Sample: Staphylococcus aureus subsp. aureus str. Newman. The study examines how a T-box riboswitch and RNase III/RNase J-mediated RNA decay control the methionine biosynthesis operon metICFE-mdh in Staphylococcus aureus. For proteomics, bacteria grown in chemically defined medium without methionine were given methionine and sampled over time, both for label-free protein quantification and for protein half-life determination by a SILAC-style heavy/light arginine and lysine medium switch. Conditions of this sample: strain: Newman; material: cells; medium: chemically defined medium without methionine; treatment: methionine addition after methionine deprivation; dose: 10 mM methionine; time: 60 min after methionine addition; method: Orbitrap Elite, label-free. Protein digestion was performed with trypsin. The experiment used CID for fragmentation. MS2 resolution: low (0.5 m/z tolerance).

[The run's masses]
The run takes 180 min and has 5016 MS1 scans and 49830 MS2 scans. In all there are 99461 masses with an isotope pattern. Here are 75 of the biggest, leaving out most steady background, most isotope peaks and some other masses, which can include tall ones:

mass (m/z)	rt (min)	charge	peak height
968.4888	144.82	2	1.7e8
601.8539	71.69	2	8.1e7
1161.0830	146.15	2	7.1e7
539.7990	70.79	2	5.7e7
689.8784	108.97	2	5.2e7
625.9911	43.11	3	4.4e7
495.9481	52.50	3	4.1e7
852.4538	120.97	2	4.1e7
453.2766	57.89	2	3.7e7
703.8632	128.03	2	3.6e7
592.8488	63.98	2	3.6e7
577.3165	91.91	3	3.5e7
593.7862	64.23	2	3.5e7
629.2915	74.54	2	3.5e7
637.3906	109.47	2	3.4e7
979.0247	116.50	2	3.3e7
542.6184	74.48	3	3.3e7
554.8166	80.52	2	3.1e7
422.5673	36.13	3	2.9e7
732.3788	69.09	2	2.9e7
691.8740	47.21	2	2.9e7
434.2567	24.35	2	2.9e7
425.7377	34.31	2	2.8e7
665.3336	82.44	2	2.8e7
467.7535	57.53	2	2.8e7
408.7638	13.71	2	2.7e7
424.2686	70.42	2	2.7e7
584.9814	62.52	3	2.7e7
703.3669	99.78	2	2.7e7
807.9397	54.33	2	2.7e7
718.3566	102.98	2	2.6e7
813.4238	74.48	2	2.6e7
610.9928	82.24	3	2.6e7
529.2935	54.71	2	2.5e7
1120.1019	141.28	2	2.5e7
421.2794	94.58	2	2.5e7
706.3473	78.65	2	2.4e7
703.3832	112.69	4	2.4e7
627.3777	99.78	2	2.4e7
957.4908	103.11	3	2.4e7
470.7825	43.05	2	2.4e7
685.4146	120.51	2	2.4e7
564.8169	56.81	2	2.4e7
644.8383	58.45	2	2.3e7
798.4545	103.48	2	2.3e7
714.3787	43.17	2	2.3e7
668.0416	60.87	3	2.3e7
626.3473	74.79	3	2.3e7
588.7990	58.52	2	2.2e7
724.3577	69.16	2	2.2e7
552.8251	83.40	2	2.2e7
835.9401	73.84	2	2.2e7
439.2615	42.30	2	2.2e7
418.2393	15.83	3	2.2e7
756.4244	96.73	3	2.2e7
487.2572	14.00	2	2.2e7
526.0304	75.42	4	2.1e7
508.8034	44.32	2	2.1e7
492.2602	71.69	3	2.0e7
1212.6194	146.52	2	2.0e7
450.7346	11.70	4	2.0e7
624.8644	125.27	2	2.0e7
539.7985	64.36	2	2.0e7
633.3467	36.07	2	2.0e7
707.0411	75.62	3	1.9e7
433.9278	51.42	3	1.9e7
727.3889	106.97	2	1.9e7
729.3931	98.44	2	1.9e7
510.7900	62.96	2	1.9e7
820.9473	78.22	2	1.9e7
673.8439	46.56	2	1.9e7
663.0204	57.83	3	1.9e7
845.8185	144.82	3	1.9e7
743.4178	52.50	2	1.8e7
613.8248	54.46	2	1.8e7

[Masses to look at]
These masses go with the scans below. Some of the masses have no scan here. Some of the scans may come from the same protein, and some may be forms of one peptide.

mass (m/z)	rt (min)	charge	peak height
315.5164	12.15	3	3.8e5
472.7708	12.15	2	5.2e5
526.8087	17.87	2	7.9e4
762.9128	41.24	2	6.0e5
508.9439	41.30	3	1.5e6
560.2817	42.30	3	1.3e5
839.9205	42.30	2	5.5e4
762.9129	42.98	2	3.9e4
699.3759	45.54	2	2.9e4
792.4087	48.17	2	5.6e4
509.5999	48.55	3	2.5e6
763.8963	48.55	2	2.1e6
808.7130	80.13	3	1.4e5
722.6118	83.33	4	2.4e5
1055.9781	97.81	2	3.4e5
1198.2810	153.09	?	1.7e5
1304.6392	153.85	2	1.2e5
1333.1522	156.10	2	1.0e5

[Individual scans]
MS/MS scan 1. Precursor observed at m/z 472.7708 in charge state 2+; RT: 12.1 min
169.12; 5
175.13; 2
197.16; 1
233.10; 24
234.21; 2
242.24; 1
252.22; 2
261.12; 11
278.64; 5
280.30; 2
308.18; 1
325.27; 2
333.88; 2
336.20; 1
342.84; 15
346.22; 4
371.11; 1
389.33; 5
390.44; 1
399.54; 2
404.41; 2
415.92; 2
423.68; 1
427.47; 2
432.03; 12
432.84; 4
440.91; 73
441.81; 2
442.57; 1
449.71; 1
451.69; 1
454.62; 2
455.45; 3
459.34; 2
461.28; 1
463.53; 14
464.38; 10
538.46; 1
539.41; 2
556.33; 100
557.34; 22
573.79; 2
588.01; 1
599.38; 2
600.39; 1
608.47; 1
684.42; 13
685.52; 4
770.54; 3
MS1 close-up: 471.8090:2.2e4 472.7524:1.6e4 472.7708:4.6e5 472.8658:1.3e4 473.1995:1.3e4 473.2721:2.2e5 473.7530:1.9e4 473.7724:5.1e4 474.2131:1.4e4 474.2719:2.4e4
Marked peaks:
  556.33 y5
  233.10 a2
  557.34 y5 isotope
  342.84 y6++
  463.53 precursor-H2O++
  684.42 y6
  261.12 b2
  278.64 y5++
  389.33 b3
  685.52 y6 isotope
  346.22 y3
  770.54 b7
  539.41 y5-NH3
  390.44 b3 isotope
Proposed peptide: M[Oxidation]LKPIGNR (0.99)
From: Co-chaperonin GroES (groES, A6QIM8)

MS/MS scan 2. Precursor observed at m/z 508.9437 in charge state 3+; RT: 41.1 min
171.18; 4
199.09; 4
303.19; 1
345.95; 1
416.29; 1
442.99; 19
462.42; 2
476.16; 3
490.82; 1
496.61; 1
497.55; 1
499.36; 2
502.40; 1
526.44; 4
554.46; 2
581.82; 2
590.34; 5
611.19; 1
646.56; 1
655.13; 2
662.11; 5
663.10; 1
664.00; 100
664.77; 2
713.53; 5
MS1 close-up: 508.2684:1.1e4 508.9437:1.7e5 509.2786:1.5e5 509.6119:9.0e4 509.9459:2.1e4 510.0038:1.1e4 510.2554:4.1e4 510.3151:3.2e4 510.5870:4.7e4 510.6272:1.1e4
Marked peaks:
  664.00 y11++
  442.99 y11+++
  713.53 y12++
  590.34 y10++
  199.09 b2
  526.44 y9++
  171.18 a2
  476.16 y12+++
Proposed peptide: VVFQQYAGTEVKR (0.99)
From: Co-chaperonin GroES (groES, A6QIM8)

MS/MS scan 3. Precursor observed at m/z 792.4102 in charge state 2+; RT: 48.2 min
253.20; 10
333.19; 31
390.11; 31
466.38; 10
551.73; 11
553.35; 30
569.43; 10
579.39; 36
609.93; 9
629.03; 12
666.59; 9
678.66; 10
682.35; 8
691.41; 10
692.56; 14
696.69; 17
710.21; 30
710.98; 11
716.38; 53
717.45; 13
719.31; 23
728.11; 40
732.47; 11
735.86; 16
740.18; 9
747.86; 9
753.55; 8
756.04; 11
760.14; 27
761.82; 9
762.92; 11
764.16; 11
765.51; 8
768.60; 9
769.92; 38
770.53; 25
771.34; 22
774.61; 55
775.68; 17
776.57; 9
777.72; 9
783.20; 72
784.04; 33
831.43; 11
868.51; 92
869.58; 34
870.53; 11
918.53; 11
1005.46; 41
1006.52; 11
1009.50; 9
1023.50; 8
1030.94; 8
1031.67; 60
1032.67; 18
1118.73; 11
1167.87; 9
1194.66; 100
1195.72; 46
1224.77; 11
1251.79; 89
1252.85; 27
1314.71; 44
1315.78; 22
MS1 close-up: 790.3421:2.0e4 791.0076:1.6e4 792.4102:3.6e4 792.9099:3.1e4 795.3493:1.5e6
Marked peaks:
  1194.66 b10
  868.51 b8
  1251.79 b11
  783.20 precursor-H2O++
  1031.67 b9
  716.38 y5
  1195.72 b10 isotope
  1314.71 y11
  1005.46 y8
  579.39 b5
  869.58 b8 isotope
  333.19 y2
  390.11 y3
  553.35 y4
  1252.85 b11 isotope
  1315.78 y11 isotope
  1032.67 b9 isotope
  735.86 y12++
  717.45 y5 isotope
  1006.52 y8 isotope
  831.43 y6
  918.53 y7
  466.38 b4
  253.20 b2-NH3
  666.59 b6
  753.55 b7
Proposed peptide: IRPVISSDYYGK[Carbamidomethyl]E (0.70); or IRPVISSDYYGKE[Carbamidomethyl] (0.05); or none of these (0.25)
Same sequence; the site is what is uncertain.
From: DNA-directed RNA polymerase subunit omega (rpoZ, P66725), if the peptide is right

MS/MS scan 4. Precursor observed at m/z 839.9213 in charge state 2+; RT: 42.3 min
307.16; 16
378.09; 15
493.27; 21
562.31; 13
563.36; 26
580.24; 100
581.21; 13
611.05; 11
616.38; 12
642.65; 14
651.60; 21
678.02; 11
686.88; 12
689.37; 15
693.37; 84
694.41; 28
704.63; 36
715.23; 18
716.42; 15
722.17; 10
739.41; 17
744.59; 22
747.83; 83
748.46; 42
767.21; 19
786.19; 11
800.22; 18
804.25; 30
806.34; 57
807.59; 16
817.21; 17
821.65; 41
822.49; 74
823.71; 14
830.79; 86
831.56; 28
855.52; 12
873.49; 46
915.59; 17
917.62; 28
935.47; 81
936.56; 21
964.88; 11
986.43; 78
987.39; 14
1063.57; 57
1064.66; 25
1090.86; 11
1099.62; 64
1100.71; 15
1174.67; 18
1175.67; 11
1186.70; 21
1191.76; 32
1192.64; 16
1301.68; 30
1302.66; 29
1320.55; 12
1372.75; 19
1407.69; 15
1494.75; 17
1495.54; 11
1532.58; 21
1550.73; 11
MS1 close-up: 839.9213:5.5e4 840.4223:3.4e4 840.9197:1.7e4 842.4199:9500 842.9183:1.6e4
Marked peaks:
  580.24 y5
  830.79 precursor-H2O++
  693.37 y6
  747.83 y13++
  935.47 y8
  986.43 b9
  1099.62 b10
  1063.57 y9
  806.34 y7
  873.49 b8
  704.63 y12++
  1191.76 y10
  804.25 y14++
  1301.68 b12
  694.41 y6 isotope
  1064.66 y9 isotope
  936.56 y8 isotope
  1186.70 b11
  493.27 y4
  1372.75 b13
  1494.75 y13
  307.16 y2
  1192.64 y10 isotope
  1100.71 b10 isotope
  378.09 y3
  1407.69 y12
  987.39 b9 isotope
  562.31 y5-H2O
  581.21 y5 isotope
  686.88 b13++
  1320.55 y11
  855.52 b8-H2O
  616.38 b6
Proposed peptide: ALSSEQKEILSDAC[Carbamidomethyl]K (0.99)
From: Ribitol-5-phosphate cytidylyltransferase 2 (tarI2, P65176)

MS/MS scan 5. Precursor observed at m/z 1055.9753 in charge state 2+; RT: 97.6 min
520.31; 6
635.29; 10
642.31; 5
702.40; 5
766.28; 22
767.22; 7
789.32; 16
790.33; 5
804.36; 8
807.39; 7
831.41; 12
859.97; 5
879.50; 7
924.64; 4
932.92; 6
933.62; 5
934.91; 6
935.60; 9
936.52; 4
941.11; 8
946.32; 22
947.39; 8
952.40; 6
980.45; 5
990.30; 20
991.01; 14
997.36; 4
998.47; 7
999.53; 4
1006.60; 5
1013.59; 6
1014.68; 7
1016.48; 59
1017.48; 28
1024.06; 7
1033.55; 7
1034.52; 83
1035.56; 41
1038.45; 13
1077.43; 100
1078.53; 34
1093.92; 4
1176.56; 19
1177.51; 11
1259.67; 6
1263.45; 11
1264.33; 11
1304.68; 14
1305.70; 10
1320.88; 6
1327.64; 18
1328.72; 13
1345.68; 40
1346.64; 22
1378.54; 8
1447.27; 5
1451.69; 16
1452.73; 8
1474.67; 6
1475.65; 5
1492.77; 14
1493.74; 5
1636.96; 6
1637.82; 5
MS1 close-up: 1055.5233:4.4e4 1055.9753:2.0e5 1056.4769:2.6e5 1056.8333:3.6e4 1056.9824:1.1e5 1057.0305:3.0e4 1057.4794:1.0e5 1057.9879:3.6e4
Marked peaks:
  1077.43 y9
  1034.52 b9
  1016.48 b9-H2O
  1035.56 b9 isotope
  1345.68 b12
  1078.53 y9 isotope
  766.28 y6
  1346.64 b12 isotope
  1176.56 y10
  1327.64 b12-H2O
  1451.69 y12
  789.32 b7-H2O
  1304.68 y11
  1492.77 b13
  1328.72 b12-H2O isotope
  1177.51 y10 isotope
  1305.70 y11 isotope
  935.60 b8
  1452.73 y12 isotope
  941.11 y16++
  879.50 y7
  807.39 b7
  767.22 y6 isotope
  1474.67 b13-H2O
  642.31 b6-H2O
  1493.74 b13 isotope
  1006.60 a9
  980.45 y8
  936.52 b8 isotope
Proposed peptide: ETEDGQFKVPTIM[Oxidation]NEEDL (0.99)
From: Aspartyl/glutamyl-tRNA(Asn/Gln) amidotransferase subunit C (gatC, A6QIC9)

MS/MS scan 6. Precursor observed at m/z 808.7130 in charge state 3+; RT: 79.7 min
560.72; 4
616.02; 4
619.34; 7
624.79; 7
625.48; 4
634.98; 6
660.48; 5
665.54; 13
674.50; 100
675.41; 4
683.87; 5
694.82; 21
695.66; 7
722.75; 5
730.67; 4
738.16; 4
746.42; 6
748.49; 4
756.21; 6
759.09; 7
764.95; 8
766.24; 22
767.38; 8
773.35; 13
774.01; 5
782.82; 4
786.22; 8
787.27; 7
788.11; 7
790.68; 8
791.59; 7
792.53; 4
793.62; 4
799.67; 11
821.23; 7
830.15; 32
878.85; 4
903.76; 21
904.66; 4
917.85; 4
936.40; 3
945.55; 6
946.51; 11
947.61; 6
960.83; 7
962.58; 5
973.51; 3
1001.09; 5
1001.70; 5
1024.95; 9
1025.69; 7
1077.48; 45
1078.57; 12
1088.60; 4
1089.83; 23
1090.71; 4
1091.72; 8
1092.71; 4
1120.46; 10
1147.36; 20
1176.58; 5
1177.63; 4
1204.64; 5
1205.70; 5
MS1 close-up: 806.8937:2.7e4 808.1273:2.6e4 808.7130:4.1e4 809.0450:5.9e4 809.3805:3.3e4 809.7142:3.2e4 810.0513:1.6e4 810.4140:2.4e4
Relative to scan 5, this peptide measures about 313.18 Da heavier. Recurring here: that scan's y6, y9 and y10. Moved by the same mass: scan 5's b7 to 1120.46 (b10 here).
Marked peaks:
  674.50 b12++
  1077.48 y9
  830.15 b15++
  1089.83 b19++
  766.24 y6
  903.76 b16++
  1147.36 b20++
  665.54 b12-H2O++
  773.35 b14++
  1078.57 y9 isotope
  1120.46 b10
  1024.95 b18++
  767.38 y6 isotope
  619.34 y5
  1176.58 y10
  1177.63 y10 isotope
  973.51 b9
Proposed peptide: NAKETEDGQFKVPTIM[Oxidation]NEEDL (0.99)
From: Aspartyl/glutamyl-tRNA(Asn/Gln) amidotransferase subunit C (gatC, A6QIC9)

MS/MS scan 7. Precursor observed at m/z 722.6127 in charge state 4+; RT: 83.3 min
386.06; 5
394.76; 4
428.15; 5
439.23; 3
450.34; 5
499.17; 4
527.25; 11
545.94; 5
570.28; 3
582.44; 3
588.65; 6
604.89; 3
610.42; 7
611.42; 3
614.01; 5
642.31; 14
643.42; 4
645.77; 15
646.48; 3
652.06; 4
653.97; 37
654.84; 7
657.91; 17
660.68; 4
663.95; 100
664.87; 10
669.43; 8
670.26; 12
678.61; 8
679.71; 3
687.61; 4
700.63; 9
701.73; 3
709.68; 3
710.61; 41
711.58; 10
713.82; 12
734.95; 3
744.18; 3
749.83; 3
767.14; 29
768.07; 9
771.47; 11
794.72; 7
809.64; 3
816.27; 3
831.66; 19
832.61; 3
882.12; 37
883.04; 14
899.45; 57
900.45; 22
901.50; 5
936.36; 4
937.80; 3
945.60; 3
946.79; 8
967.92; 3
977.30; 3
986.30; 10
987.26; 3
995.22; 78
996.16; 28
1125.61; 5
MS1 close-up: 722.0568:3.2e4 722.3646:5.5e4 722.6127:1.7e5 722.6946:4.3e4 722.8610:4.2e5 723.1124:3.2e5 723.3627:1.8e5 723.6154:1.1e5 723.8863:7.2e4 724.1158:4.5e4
Marked peaks:
  663.95 y17+++
  995.22 y17++
  899.45 b7 or b15++
  710.61 y12++
  653.97 y11++
  882.12 y15++
  767.14 y13++
  831.66 y14++
  642.31 b5
  771.47 b6
  527.25 b4
  1125.61 b9
  643.42 b5 isotope
  734.95 b12++
Proposed peptide: [Carbamidomethyl]-AREIDEQPETELLSEYHSFKPVGR (0.60); or ARE[Carbamidomethyl]IDEQPETELLSEYHSFKPVGR (0.05); or none of these (0.35)
Same sequence; the site is what is uncertain.
From: DNA-directed RNA polymerase subunit omega (rpoZ, P66725), if the peptide is right

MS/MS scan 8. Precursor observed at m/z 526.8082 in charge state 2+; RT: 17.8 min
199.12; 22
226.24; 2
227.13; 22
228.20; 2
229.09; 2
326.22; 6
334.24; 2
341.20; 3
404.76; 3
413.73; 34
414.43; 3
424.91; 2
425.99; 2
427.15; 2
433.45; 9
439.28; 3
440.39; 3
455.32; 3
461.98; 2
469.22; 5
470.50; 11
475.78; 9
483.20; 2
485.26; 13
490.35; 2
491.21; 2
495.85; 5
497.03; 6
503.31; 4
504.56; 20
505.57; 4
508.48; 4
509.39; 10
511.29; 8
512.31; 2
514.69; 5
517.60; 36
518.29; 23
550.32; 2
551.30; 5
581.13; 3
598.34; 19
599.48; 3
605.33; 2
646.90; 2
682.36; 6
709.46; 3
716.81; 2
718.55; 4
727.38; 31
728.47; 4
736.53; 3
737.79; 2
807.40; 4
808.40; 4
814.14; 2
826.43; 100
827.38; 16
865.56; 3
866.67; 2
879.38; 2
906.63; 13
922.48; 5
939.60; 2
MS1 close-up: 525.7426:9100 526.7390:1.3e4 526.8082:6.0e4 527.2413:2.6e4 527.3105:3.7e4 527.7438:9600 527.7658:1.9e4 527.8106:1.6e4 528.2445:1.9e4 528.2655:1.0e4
Marked peaks:
  826.43 y8
  517.60 precursor-H2O++
  413.73 y8++
  727.38 y7
  199.12 a2
  227.13 b2
  598.34 y6
  827.38 y8 isotope
  906.63 b9
  470.50 y9++
  511.29 y5
  326.22 b3
  922.48 y9-NH3
  807.40 b8
  728.47 y7 isotope
  455.32 b4
  736.53 b7
  512.31 y5 isotope
  939.60 y9
Proposed peptide: IIVESGHAVK (0.99)
From: Ribitol-5-phosphate cytidylyltransferase 2 (tarI2, P65176)

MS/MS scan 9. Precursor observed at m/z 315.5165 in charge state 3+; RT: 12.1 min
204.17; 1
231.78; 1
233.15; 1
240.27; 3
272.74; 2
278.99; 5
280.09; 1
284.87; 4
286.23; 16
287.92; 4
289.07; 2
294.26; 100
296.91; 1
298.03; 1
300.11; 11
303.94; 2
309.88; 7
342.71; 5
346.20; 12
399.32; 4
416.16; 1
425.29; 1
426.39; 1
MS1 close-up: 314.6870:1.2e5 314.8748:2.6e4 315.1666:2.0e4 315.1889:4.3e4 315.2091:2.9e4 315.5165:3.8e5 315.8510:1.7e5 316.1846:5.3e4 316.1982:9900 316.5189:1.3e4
Same neutral mass as scan 1, in a different charge state and at about the same time. Shared peaks include scan 1's y3, y5++ and y6++.
Marked peaks:
  346.20 y3
  300.11 b5++
  342.71 y6++
  278.99 y5++
  399.32 y7++
Proposed peptide: M[Oxidation]LKPIGNR (0.99)
From: Co-chaperonin GroES (groES, A6QIM8)

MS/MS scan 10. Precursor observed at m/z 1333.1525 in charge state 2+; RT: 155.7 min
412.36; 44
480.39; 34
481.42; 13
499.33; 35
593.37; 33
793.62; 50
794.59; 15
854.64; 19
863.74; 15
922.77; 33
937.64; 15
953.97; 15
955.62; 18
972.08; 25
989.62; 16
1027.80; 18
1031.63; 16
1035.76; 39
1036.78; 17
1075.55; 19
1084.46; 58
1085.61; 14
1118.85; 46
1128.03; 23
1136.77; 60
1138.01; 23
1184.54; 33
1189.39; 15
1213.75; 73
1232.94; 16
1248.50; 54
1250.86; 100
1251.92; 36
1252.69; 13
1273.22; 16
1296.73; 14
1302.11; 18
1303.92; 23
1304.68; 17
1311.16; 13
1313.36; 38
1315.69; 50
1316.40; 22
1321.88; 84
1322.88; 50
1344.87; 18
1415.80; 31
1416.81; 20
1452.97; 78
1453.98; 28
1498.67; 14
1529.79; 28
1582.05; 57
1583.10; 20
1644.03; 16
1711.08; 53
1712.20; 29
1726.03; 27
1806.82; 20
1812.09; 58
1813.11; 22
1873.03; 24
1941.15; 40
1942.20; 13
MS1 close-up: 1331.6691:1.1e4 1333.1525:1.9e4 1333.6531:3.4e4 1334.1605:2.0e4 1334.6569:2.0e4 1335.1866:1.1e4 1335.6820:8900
Marked peaks:
  1250.86 y11
  1321.88 y12
  1452.97 y13
  1213.75 b10
  1136.77 y10
  1084.46 y19++
  1812.09 y16
  1582.05 y14
  1248.50 y22++
  1711.08 y15
  1322.88 y12 isotope
  793.62 y7
  412.36 b3
  1941.15 y17
  1035.76 y9
  1251.92 y11 isotope
  499.33 b4
  480.39 y4
  922.77 y8
  593.37 y5
  1184.54 y21++
  1415.80 b12
  1712.20 y15 isotope
  1453.98 y13 isotope
  1529.79 b13
  1726.03 b15-H2O
  1873.03 b16
  1303.92 y12-H2O
  1813.11 y16 isotope
  1583.10 y14 isotope
  1416.81 b12 isotope
  854.64 b7
  1344.87 b11
  955.62 b8
  1036.78 y9 isotope
  937.64 b8-H2O
  794.59 y7 isotope
  1942.20 y17 isotope
Proposed peptide: [Carbamidomethyl]-LQISPEETEEMANTLESILDFAK (0.80); or none of these (0.20)
From: Aspartyl/glutamyl-tRNA(Asn/Gln) amidotransferase subunit C (gatC, A6QIC9), if the peptide is right

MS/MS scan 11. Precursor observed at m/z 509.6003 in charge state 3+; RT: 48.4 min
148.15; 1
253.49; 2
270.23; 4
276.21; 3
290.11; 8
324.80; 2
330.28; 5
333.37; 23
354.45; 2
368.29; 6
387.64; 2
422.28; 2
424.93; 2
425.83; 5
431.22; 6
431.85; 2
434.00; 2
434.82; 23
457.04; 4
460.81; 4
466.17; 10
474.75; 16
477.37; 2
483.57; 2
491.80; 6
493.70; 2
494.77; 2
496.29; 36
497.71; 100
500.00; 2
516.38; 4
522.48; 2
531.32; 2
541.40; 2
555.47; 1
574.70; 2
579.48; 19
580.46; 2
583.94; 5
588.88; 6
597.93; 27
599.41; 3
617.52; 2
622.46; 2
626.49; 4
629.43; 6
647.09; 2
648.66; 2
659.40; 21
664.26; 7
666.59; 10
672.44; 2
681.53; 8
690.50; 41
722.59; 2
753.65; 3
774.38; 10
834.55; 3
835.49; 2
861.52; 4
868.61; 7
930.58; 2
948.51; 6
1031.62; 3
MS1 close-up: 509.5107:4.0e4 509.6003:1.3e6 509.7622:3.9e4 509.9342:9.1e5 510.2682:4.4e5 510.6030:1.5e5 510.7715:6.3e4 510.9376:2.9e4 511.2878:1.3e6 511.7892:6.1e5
Marked peaks:
  690.50 b12++
  496.29 y4
  597.93 b10++
  434.82 b8++
  333.37 y3
  659.40 y5
  579.48 b5
  474.75 y8++
  774.38 y6
  666.59 b6
  681.53 b12-H2O++
  868.61 b8
  368.29 b7-H2O++
  629.43 y11++
  431.22 y7++
  588.88 b10-H2O++
  948.51 y8
  425.83 b8-H2O++
  330.28 y5++
  270.23 b2
  516.38 b9++
  861.52 y7
  626.49 b11++
  1031.62 b9
  753.65 b7
  276.21 y2
  580.46 b5 isotope
Proposed peptide: IRPVISSDYYGKE (0.99)
From: DNA-directed RNA polymerase subunit omega (rpoZ, P66725)

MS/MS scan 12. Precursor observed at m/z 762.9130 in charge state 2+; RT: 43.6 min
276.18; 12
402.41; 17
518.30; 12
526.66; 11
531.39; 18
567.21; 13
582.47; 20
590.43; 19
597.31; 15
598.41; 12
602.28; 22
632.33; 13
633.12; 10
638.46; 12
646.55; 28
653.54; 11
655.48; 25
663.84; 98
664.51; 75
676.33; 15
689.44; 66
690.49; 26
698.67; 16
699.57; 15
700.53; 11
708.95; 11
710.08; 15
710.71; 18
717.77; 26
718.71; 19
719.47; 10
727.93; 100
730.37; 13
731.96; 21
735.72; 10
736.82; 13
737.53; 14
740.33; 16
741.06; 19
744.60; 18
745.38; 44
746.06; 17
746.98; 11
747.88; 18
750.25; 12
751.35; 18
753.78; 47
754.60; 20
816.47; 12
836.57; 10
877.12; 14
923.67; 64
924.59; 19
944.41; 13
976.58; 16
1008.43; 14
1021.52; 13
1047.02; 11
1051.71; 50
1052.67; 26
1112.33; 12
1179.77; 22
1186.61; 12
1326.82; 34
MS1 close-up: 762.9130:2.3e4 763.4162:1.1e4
Same neutral mass as scan 2, at another charge, but 3 min later. Shared peaks include that scan's y9++, y10++ and y11++.
Marked peaks:
  663.84 y11++
  689.44 y6
  923.67 y8
  1051.71 y9
  753.78 precursor-H2O++
  1326.82 y11
  1052.67 y9 isotope
  690.49 y6 isotope
  1179.77 y10
  924.59 y8 isotope
  590.43 y10++
  531.39 y4
  402.41 y3
  976.58 b9-H2O
  737.53 a6
  526.66 y9++
  836.57 b7
Proposed peptide: VVFQQYAGTEVKR (0.99)
From: Co-chaperonin GroES (groES, A6QIM8)

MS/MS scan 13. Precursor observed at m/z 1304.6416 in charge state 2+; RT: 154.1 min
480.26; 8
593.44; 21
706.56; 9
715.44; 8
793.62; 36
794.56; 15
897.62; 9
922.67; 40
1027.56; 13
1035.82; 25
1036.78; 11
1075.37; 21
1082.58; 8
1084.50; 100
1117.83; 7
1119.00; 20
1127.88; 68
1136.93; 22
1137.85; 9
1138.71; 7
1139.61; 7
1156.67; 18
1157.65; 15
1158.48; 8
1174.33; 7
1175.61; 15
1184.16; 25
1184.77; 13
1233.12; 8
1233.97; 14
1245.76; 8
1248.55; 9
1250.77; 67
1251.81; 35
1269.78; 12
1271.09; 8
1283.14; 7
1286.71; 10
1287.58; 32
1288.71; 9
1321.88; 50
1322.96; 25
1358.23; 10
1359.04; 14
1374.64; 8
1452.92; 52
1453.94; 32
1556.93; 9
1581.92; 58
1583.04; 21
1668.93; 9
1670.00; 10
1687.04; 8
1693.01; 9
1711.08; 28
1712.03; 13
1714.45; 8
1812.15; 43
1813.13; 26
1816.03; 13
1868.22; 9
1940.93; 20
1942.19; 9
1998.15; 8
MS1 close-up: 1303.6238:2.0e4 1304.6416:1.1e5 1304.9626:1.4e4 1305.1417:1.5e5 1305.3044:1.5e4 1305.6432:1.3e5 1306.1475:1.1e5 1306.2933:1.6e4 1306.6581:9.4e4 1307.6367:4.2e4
Marked peaks:
  1084.50 y19++
  1127.88 y20++
  1250.77 y11
  1581.92 y14
  1452.92 y13
  1321.88 y12
  1812.15 y16
  922.67 y8
  793.62 y7
  1251.81 y11 isotope
  1287.58 b11
  1453.94 y13 isotope
  1711.08 y15
  1813.13 y16 isotope
  1184.16 y21++
  1035.82 y9
  1322.96 y12 isotope
  1136.93 y10
  1583.04 y14 isotope
  593.44 y5
  1075.37 y19-H2O++
  1940.93 y17
  1156.67 b10
  1157.65 b10 isotope
  794.56 y7 isotope
  1027.56 b9
  1816.03 b16
  1712.03 y15 isotope
  1269.78 b11-H2O
  1036.78 y9 isotope
  1670.00 b15-NH3
  1556.93 b14-NH3
  706.56 y6
  1137.85 y10 isotope
  897.62 y16-H2O++
  1693.01 y15-H2O
  1248.55 y22++
  1288.71 b11 isotope
  1668.93 b15-H2O
  1687.04 b15
  1998.15 b18-H2O
  480.26 y4
  1139.61 b10-NH3
Proposed peptide: LQISPEETEEMANTLESILDFAK (0.99)
From: Aspartyl/glutamyl-tRNA(Asn/Gln) amidotransferase subunit C (gatC, A6QIC9)

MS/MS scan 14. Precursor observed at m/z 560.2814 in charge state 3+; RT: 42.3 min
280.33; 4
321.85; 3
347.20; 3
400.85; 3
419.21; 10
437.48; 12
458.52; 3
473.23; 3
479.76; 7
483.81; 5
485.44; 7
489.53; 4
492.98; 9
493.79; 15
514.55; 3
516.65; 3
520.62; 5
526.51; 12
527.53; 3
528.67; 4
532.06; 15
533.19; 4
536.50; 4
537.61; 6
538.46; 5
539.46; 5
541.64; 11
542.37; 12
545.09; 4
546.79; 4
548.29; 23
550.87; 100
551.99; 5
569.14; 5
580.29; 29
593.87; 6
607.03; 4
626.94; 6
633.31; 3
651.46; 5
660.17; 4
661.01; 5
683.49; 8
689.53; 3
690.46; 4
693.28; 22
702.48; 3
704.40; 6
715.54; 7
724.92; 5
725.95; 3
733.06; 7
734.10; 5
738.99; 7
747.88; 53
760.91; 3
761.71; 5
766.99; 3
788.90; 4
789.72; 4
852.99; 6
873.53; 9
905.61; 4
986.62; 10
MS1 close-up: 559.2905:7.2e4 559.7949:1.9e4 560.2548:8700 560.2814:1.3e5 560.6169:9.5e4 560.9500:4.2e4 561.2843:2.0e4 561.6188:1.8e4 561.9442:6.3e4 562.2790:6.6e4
The same neutral mass as scan 4, in a different charge state and at about the same time. Shared peaks include that scan's b8, b9, y5, y6, y12++ and y13++.
Marked peaks:
  747.88 y13++
  580.29 y5
  693.28 y6
  493.79 b9++
  437.48 b8++
  541.64 b10-H2O++
  986.62 b9
  492.98 y4 or y13-H2O+++
  873.53 b8
  704.40 y12++
  661.01 y11++
Proposed peptide: ALSSEQKEILSDAC[Carbamidomethyl]K (0.99)
From: Ribitol-5-phosphate cytidylyltransferase 2 (tarI2, P65176)

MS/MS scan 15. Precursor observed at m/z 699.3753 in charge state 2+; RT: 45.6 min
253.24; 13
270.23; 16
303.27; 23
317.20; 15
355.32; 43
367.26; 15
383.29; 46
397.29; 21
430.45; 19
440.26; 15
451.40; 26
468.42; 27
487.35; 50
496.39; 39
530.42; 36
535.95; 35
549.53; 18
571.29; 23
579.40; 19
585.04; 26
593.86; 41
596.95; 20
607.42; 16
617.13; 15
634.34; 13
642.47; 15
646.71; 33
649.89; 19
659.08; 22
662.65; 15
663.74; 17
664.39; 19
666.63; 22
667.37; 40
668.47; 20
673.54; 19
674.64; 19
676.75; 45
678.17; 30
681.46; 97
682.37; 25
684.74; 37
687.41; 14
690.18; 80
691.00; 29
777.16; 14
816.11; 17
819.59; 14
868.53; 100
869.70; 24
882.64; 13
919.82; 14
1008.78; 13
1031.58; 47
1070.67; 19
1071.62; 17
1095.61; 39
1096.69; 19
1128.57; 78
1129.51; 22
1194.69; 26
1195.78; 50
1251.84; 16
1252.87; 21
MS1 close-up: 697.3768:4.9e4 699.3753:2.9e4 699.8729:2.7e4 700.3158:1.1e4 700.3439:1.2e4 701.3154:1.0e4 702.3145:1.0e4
Relative to scan 11, this peptide measures about 129.04 Da lighter. Shared peaks include scan 11's b2, b5 and b8. Moved by the same mass: scan 11's y5 to 530.42 (y4 here).
Marked peaks:
  868.53 b8
  690.18 precursor-H2O++
  1128.57 y10
  1031.58 y9
  530.42 y4
  1194.69 b10
  869.70 b8 isotope
  1129.51 y10 isotope
  579.40 b5
  270.23 b2
  367.26 y3 or b3
  253.24 b2-NH3
Proposed peptide: IRPVISSDYYGK (0.99)
From: DNA-directed RNA polymerase subunit omega (rpoZ, P66725)

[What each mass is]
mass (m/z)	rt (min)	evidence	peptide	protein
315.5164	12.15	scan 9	M[Oxidation]LKPIGNR	groES
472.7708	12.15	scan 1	M[Oxidation]LKPIGNR	groES
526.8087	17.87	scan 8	IIVESGHAVK	tarI2
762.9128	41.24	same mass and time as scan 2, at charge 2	VVFQQYAGTEVKR	groES
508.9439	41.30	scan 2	VVFQQYAGTEVKR	groES
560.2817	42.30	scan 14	ALSSEQKEILSDAC[Carbamidomethyl]K	tarI2
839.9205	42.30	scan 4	ALSSEQKEILSDAC[Carbamidomethyl]K	tarI2
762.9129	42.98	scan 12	VVFQQYAGTEVKR	groES
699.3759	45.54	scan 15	IRPVISSDYYGK	rpoZ
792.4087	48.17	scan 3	IRPVISSDYYGK[Carbamidomethyl]E (uncertain)	rpoZ, if the peptide is right
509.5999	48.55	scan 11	IRPVISSDYYGKE	rpoZ
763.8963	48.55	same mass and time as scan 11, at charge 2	IRPVISSDYYGKE	rpoZ
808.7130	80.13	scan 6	NAKETEDGQFKVPTIM[Oxidation]NEEDL	gatC
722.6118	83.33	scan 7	[Carbamidomethyl]-AREIDEQPETELLSEYHSFKPVGR (uncertain)	rpoZ, if the peptide is right
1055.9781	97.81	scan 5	ETEDGQFKVPTIM[Oxidation]NEEDL	gatC
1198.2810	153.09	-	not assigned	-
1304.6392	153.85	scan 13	LQISPEETEEMANTLESILDFAK	gatC
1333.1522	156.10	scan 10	[Carbamidomethyl]-LQISPEETEEMANTLESILDFAK (uncertain)	gatC, if the peptide is right

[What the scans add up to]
- Scans 1, 2, 9 and 12: 2 peptides of Co-chaperonin GroES (groES, A6QIM8). These scans cover residues 1-8 and 64-76 of its 94 residues.
- Scans 4, 8 and 14: 2 peptides of Ribitol-5-phosphate cytidylyltransferase 2 (tarI2, P65176). These scans cover residues 183-207 of its 238 residues.
- Scans 5, 6 and 13: 3 peptides of Aspartyl/glutamyl-tRNA(Asn/Gln) amidotransferase subunit C (gatC, A6QIC9). These scans cover residues 18-40 and 80-100 of its 100 residues. Scan 10 may belong here too.
- Scans 11 and 15: 2 peptides of DNA-directed RNA polymerase subunit omega (rpoZ, P66725). These scans cover residues 60-72 of its 72 residues. Scans 3 and 7 may belong here too.